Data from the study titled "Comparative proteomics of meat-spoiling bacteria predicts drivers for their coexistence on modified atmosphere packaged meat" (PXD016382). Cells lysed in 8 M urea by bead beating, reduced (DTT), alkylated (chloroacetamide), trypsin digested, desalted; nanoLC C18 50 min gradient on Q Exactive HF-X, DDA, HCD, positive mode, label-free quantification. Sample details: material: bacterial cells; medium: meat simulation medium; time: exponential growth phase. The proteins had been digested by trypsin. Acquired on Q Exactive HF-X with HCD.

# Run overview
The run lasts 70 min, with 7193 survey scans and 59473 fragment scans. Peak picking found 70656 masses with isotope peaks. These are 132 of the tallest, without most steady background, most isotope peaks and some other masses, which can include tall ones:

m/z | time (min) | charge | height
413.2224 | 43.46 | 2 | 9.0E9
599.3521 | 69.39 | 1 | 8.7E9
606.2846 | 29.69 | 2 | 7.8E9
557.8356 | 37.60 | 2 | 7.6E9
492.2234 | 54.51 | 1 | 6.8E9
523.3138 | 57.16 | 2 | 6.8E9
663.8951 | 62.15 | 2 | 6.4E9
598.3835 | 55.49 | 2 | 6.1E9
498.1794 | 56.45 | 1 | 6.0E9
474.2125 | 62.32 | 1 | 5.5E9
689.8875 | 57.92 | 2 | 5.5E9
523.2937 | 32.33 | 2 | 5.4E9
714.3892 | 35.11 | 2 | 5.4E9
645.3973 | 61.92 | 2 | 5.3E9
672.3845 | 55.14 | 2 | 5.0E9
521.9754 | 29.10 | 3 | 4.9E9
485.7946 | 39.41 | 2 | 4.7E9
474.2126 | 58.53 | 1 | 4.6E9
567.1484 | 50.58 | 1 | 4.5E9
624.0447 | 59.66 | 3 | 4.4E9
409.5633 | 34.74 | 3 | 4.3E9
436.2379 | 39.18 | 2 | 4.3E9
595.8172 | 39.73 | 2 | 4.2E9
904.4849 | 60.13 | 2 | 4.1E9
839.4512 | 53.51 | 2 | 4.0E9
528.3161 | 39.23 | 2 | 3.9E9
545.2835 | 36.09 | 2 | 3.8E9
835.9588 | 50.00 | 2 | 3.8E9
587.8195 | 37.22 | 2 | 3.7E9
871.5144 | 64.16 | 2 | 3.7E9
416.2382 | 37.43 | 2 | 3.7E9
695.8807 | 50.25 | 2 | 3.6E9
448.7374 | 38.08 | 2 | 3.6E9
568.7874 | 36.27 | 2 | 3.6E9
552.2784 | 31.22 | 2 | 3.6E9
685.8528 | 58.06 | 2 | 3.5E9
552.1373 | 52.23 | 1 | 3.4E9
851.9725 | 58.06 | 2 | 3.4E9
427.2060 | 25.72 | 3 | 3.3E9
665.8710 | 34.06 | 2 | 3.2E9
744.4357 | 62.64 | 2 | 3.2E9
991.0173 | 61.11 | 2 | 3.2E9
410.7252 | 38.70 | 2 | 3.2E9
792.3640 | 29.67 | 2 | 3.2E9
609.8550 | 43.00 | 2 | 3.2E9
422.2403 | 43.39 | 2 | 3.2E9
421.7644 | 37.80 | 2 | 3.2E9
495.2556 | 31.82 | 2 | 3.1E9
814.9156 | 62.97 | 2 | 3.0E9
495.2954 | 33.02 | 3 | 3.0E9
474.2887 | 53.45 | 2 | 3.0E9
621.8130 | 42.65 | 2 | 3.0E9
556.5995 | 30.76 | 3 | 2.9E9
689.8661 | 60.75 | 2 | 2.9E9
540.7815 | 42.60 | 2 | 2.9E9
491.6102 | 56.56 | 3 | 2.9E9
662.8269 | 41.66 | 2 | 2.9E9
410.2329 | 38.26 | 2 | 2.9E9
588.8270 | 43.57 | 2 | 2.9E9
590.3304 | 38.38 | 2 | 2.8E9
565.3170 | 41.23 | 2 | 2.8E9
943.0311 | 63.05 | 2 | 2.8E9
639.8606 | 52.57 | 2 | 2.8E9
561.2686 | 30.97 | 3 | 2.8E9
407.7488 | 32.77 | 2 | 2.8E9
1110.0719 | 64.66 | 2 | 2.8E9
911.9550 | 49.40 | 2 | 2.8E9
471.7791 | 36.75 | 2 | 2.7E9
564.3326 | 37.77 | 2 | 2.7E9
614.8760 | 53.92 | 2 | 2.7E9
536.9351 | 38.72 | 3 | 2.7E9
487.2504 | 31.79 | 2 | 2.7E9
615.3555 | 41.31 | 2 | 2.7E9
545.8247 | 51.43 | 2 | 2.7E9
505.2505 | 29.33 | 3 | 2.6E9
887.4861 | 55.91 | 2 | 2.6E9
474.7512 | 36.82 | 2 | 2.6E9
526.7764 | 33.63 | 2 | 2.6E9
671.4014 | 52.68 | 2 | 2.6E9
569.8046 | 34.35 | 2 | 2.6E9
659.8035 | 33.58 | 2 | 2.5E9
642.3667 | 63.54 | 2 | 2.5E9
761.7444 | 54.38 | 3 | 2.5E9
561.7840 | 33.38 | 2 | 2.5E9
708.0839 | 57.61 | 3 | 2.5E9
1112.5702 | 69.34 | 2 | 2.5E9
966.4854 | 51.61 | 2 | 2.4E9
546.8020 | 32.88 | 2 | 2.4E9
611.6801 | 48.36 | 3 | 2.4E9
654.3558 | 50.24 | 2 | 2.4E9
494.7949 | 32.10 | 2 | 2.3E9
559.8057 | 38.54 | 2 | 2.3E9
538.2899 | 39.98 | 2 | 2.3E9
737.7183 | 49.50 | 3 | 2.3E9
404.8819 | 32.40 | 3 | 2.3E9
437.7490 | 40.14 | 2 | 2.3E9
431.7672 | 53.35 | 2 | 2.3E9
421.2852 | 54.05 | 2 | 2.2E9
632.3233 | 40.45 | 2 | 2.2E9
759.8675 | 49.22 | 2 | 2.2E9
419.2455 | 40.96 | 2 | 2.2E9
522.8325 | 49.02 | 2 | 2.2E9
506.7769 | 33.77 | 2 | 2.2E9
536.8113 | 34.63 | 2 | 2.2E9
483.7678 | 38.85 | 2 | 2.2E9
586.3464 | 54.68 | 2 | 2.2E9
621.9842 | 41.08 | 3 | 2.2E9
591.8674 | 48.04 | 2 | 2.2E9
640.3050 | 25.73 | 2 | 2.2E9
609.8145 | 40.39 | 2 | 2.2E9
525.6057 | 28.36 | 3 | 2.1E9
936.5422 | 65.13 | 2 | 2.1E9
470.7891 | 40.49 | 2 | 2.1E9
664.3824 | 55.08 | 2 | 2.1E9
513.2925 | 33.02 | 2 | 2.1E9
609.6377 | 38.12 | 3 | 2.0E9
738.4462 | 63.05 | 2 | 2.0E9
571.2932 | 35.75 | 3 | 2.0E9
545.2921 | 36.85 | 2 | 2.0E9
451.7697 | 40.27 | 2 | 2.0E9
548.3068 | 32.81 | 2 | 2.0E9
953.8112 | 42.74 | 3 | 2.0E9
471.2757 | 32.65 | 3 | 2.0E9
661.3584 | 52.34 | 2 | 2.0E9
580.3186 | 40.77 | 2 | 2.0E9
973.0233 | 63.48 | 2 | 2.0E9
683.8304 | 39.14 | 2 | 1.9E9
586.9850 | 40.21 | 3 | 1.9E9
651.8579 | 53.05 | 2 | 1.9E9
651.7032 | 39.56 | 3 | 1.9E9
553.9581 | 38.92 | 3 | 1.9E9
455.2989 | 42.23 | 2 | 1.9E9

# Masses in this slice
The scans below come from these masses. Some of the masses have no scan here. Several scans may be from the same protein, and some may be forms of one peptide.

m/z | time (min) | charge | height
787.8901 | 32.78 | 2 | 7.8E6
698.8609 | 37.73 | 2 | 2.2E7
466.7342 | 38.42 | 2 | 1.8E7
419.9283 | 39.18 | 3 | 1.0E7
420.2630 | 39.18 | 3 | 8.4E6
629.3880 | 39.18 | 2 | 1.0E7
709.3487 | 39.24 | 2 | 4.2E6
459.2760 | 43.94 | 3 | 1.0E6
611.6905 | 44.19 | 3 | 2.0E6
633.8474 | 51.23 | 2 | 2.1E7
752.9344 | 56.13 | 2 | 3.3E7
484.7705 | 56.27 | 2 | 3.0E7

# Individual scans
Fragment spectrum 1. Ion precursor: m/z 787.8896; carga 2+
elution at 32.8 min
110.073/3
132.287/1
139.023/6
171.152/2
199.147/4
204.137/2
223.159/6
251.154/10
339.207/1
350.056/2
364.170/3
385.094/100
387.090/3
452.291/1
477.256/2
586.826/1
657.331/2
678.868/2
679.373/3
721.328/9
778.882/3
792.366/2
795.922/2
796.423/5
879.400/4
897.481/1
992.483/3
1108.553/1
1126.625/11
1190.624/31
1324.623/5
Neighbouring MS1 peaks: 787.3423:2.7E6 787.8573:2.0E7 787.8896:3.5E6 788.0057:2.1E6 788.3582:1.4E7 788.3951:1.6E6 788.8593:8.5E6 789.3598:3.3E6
Peptide: HLSETENTSVLC(cam)GK - high
Protein: Beta-ketoacyl-[acyl-carrier-protein] synthase III (fabH, A0A2R7ZZJ5)
Annotation: b(2) 251.15; a(2) 223.16; y(12) 1324.62; y(3) 364.17; imm. H 110.07; p-H2O^2+ 778.88; y(4) 477.26; y(2) 204.14; y(10) 1108.55

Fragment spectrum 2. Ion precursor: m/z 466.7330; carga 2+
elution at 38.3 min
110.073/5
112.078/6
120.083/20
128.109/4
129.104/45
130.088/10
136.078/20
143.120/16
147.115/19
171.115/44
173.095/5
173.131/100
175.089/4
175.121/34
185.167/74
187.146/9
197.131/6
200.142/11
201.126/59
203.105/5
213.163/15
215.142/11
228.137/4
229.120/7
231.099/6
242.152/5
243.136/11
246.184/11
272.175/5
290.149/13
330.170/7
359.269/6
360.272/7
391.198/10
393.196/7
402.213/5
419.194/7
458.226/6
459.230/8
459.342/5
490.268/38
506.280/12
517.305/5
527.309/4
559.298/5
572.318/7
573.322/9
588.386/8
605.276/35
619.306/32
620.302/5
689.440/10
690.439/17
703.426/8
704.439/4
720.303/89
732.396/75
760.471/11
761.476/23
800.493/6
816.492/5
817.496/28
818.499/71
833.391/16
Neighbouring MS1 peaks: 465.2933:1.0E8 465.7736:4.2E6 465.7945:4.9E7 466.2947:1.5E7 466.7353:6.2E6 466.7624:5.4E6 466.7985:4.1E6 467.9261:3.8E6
Peptide: VIDWEDR - very high
Protein: Beta-ketoacyl-[acyl-carrier-protein] synthase III (fabH, A0A2R7ZZJ5)
Annotation: y(5) 720.30; a(2) 185.17; y(4) 605.28; y(1) 175.12; y(6) 833.39; b(2) 213.16; y(2) 290.15; y(3) 419.19

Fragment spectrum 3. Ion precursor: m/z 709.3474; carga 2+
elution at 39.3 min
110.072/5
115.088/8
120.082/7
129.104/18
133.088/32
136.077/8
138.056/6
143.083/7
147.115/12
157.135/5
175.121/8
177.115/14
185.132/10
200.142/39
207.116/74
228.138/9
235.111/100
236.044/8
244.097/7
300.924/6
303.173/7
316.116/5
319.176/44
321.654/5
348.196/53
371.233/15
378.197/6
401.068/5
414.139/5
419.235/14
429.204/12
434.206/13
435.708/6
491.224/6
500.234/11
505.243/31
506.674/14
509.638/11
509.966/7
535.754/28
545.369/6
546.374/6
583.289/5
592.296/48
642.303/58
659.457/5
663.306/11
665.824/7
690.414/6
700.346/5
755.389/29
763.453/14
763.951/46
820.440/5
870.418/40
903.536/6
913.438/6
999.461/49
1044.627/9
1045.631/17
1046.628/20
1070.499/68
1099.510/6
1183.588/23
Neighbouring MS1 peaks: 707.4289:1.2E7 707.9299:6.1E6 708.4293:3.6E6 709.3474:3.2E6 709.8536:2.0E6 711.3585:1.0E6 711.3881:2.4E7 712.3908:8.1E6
Peptide: SFLAEDIHADGSR - very high
Protein: Beta-ketoacyl-[acyl-carrier-protein] synthase III (fabH, A0A2R7ZZJ5)
Annotation: b(2) 235.11; a(2) 207.12; y(10) 1070.50; y(6) 642.30; b(3) 348.20; y(9) 999.46; y(11)^2+ 592.30; y(3) 319.18; y(8) 870.42; y(5) 505.24; y(7) 755.39; y(10)^2+ 535.75; y(11) 1183.59; b(4) 419.24; y(4) 434.21; internal LAED 429.20; b(6) 663.31; y(9)^2+ 500.23; internal LA 185.13; y(1) 175.12; imm. F 120.08; internal ADG 244.10; y(12)^2+ 665.82; y(8)^2+ 435.71; y(7)^2+ 378.20; b(10) 1099.51; y(9)-H2O^2+ 491.22; y(6)^2+ 321.65; internal AED 316.12; p-H2O^2+ 700.35; internal LA-CO 157.14; imm. H 110.07; y(11)-H2O^2+ 583.29

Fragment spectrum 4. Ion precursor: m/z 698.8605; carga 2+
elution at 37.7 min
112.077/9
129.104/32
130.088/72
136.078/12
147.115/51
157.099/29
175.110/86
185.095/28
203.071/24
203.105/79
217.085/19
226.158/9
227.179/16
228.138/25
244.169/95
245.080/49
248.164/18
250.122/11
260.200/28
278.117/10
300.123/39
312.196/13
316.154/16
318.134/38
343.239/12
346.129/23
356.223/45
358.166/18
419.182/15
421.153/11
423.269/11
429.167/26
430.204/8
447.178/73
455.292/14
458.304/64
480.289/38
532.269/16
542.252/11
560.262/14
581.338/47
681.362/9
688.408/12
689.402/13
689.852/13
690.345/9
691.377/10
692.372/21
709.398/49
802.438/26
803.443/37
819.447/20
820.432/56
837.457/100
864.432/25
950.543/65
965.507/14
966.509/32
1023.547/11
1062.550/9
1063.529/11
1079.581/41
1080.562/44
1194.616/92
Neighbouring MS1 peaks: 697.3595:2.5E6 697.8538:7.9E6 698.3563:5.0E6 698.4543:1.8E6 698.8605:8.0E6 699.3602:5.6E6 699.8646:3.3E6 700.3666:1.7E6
Peptide: TTDEIQQTGYLK - very high
Protein: Beta-ketoacyl-[acyl-carrier-protein] synthase III (fabH, A0A2R7ZZJ5)
Annotation: y(7) 837.46; y(10) 1194.62; a(2) 175.11; b(2) 203.11; b(4) 447.18; y(1)-NH3 130.09; y(8) 950.54; y(7)-NH3 820.43; y(1) 147.12; internal DE 245.08; y(6) 709.40; y(5) 581.34; y(9) 1079.58; b(3)-H2O 300.12; b(3) 318.13; y(4) 480.29; y(1)-H2O 129.10; y(2) 260.20; b(2)-H2O 185.10; b(4)-H2O 429.17; internal TDE 346.13; y(6)-NH3 692.37; y(7)-H2O 819.45; internal TD 217.09; internal DEI 358.17; a(5) 532.27; a(4) 419.18; b(5) 560.26; p-H2O^2+ 689.85; imm. Y 136.08; y(3) 423.27; b(5)-H2O 542.25; p-NH3^2+ 690.35

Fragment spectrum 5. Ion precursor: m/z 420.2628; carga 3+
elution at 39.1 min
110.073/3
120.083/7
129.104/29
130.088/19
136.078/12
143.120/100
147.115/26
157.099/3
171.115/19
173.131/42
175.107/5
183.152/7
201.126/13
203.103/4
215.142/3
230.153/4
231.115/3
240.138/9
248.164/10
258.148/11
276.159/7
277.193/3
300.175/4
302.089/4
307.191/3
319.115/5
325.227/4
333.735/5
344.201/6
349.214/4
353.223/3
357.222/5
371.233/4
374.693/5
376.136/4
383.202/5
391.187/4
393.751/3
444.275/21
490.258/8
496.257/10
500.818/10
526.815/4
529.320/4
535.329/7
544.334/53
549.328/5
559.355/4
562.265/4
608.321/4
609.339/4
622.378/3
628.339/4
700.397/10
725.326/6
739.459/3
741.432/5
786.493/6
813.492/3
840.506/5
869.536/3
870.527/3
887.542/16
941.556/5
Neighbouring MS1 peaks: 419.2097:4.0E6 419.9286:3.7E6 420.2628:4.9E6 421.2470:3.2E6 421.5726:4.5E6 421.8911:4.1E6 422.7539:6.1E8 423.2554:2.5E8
Peptide: GLSLTARPLTTK isolated at M+1 - very high
Protein: Beta-ketoacyl-[acyl-carrier-protein] synthase III (fabH, A0A2R7ZZJ5)
Annotation: a(2) 143.12; y(10)^2+ 544.33; internal LS-CO 173.13; y(1)-H2O 129.10; y(1) 147.12; y(8)^2+ 444.28; b(2) 171.12; y(1)-NH3 130.09; y(8) 887.54; internal LS 201.13; b(3) 258.15; y(2) 248.16; y(9)^2+ 500.82; b(3)-H2O 240.14; y(10)-H2O^2+ 535.33; y(7) 786.49; y(3)^2+ 175.11; y(5) 559.36; b(4) 371.23; a(3) 230.15; y(3) 349.21; y(7)^2+ 393.75; y(8)-H2O 869.54; internal LT 215.14; b(4)-H2O 353.22

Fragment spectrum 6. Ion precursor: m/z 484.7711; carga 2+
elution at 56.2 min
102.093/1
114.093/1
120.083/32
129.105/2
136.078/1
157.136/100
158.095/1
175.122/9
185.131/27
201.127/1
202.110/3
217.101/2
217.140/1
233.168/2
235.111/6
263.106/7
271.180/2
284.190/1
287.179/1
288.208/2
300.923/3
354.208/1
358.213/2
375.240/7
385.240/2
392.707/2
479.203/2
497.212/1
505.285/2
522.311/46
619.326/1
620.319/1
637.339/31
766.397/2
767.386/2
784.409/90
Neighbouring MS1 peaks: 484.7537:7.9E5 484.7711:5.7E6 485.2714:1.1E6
Peptide: AIFDFSIR - very high
Protein: Beta-ketoacyl-[acyl-carrier-protein] synthase III (fabH, A0A2R7ZZJ5)
Annotation: a(2) 157.14; y(6) 784.41; y(4) 522.31; imm. F 120.08; y(5) 637.34; b(2) 185.13; y(1) 175.12; internal FD 263.11; y(3) 375.24; internal FS 235.11; y(3)-NH3 358.21; internal FS-H2O 217.10; y(2)-NH3 271.18; y(6)-NH3 767.39; y(2) 288.21; y(6)^2+ 392.71; y(4)-NH3 505.29; y(6)-H2O 766.40; internal SI 201.13; y(5)-NH3 620.32; y(5)-H2O 619.33; internal FDFS 497.21; y(1)-NH3 158.10

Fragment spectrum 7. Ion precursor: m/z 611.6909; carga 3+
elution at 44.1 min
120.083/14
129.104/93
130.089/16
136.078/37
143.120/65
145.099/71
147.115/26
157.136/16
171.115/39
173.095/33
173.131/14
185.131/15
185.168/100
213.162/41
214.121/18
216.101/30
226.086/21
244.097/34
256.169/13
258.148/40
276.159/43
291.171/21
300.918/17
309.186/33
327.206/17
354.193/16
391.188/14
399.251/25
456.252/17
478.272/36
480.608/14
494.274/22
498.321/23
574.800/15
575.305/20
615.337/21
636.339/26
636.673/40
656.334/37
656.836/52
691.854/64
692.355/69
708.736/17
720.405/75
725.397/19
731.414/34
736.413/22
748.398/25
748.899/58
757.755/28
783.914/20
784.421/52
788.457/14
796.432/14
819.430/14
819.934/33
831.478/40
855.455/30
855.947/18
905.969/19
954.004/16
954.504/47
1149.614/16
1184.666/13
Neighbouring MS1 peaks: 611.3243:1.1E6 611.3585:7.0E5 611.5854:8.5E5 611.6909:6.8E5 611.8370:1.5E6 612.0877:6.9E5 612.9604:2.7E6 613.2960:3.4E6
Peptide: GLSLTARPLTTKDPFSK isolated at M+1 - moderate
Protein: Beta-ketoacyl-[acyl-carrier-protein] synthase III (fabH, A0A2R7ZZJ5), if the peptide is right
Annotation: y(1)-H2O 129.10; a(2) 143.12; b(3) 258.15; y(15)^2+ 831.48; b(2) 171.12; y(4) 478.27; y(13)^2+ 731.41; y(1) 147.12; y(1)-NH3 130.09; imm. F 120.08

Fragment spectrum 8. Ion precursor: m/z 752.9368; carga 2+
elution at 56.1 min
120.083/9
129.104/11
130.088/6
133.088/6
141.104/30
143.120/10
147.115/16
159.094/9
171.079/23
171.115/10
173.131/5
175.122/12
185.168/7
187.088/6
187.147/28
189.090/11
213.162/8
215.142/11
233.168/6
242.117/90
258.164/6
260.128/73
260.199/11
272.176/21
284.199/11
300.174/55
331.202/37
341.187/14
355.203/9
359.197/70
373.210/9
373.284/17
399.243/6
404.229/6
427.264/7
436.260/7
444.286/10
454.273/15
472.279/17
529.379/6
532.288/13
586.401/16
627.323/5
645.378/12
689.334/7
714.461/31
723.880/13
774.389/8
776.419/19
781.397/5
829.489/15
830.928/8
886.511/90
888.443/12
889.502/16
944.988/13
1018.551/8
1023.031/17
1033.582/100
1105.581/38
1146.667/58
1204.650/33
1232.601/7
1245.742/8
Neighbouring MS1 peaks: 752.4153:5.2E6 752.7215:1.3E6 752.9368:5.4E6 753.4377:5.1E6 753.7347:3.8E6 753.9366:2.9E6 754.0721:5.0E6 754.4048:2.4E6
Peptide: STAVLFGDGAGGVLLK - high
Protein: Beta-ketoacyl-[acyl-carrier-protein] synthase III (fabH, A0A2R7ZZJ5)
Annotation: y(11) 1033.58; y(10) 886.51; b(3)-H2O 242.12; b(3) 260.13; b(4) 359.20; y(12) 1146.67; a(4) 331.20; y(8) 714.46; b(2)-H2O 171.08; y(3) 373.28; b(5) 472.28; y(6) 586.40; y(1) 147.12; b(5)-H2O 454.27; y(9) 829.49; b(4)-H2O 341.19; y(2) 260.20; y(1)-H2O 129.10; internal AVL 284.20; b(2) 189.09; internal AV 171.12; a(5) 444.29; internal AV-CO 143.12; imm. F 120.08; y(13) 1245.74; internal VL 213.16; internal VL-CO 185.17; y(1)-NH3 130.09; y(5) 529.38
Likely interfering peptide: IWVSEIMLQQTR/2 at m/z 752.41, with y(1) 175.12; b(2) 300.17; b(3) 399.24; y(3) 404.23; y(4) 532.29; y(5) 645.38; y(6) 776.42; y(7) 889.50; y(8) 1018.55; y(9) 1105.58; y(10) 1204.65

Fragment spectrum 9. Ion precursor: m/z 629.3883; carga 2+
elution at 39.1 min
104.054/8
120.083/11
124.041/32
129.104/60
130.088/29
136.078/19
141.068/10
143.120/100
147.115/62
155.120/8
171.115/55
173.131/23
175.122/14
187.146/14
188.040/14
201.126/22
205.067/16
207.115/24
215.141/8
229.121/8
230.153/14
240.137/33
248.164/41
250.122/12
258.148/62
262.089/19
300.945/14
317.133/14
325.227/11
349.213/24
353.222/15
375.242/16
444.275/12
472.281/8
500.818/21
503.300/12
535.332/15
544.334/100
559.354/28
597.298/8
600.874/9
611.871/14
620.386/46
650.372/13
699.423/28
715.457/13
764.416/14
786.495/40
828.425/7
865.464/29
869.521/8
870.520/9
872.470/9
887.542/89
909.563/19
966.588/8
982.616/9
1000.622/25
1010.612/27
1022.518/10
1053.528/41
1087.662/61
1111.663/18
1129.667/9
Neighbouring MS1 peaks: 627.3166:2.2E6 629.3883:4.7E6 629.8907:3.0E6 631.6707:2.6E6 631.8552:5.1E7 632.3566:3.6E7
Peptide: GLSLTARPLTTK - very high
Protein: Beta-ketoacyl-[acyl-carrier-protein] synthase III (fabH, A0A2R7ZZJ5)
Annotation: a(2) 143.12; y(10)^2+ 544.33; y(8) 887.54; b(3) 258.15; y(1) 147.12; y(10) 1087.66; y(1)-H2O 129.10; b(2) 171.12; p-H2O^2+ 620.39; y(2) 248.16; y(7) 786.50; b(3)-H2O 240.14; y(1)-NH3 130.09; y(5) 559.35; b(7) 699.42; b(10) 1010.61; y(9) 1000.62; y(3) 349.21; internal LS-CO 173.13; internal LS 201.13; y(9)^2+ 500.82; b(9) 909.56; b(11) 1111.66; y(10)-H2O^2+ 535.33; b(4)-H2O 353.22; internal LT-CO 187.15; a(3) 230.15; y(6) 715.46; y(8)^2+ 444.28; y(9)-H2O 982.62; y(8)-NH3 870.52; y(11)^2+ 600.87; b(5) 472.28; internal LT 215.14

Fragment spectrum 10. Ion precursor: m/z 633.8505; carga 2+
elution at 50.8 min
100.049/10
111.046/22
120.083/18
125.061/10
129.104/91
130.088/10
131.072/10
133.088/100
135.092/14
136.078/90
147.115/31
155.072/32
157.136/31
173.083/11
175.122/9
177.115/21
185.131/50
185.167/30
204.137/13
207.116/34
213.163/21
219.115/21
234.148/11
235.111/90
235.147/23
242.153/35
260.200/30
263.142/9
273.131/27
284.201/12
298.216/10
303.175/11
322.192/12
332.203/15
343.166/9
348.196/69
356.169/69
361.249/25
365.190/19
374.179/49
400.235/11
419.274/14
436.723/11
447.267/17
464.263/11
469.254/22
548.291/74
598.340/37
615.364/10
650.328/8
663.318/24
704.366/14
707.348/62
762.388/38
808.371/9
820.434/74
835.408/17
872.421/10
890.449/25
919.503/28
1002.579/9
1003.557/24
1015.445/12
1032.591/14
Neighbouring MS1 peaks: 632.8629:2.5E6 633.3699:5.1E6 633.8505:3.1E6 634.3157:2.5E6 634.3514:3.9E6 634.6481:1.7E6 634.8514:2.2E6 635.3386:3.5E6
Peptide: YALVLGGEVMSK - very high
Protein: Beta-ketoacyl-[acyl-carrier-protein] synthase III (fabH, A0A2R7ZZJ5)
Annotation: y(1)-H2O 129.10; b(2) 235.11; imm. Y 136.08; y(8) 820.43; b(3) 348.20; y(7) 707.35; a(2) 207.12; y(1) 147.12; y(9) 919.50; y(3) 365.19; b(4) 447.27; a(4) 419.27; y(10) 1032.59; internal ALV 284.20; y(2) 234.15; y(4) 464.26; y(1)-NH3 130.09; internal GGEV 343.17; y(6) 650.33

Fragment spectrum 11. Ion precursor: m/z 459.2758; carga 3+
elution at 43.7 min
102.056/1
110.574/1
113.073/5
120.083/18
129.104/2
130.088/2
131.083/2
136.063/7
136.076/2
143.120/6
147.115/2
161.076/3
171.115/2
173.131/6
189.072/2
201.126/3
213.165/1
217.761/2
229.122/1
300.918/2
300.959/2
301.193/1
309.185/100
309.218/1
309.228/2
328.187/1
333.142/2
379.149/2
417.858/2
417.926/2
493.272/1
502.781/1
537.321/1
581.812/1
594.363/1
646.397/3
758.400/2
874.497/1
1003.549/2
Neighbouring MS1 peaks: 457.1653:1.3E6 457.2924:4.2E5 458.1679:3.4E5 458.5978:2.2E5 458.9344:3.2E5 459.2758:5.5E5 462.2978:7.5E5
Peptide: no peptide assigned

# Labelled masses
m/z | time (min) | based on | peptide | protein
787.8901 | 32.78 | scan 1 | HLSETENTSVLC(cam)GK | fabH
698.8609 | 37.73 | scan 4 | TTDEIQQTGYLK | fabH
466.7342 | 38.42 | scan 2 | VIDWEDR | fabH
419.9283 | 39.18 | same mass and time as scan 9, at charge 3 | GLSLTARPLTTK | fabH
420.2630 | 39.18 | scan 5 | GLSLTARPLTTK isolated at M+1 | fabH
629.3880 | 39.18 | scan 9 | GLSLTARPLTTK | fabH
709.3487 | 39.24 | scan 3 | SFLAEDIHADGSR | fabH
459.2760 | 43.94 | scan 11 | unassigned | -
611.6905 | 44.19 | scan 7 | GLSLTARPLTTKDPFSK isolated at M+1 (uncertain) | fabH, if the peptide is right
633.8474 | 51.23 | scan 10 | YALVLGGEVMSK | fabH
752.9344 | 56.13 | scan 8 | STAVLFGDGAGGVLLK | fabH
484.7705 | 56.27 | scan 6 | AIFDFSIR | fabH

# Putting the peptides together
- Scans 1, 2, 3, 4, 5, 6, 8, 9 and 10: 8 peptides of Beta-ketoacyl-[acyl-carrier-protein] synthase III (fabH, A0A2R7ZZJ5). These scans cover residues 43-56, 132-166, 173-197, 203-214 and 219-226 of its 327 residues. Scan 7 may belong here too.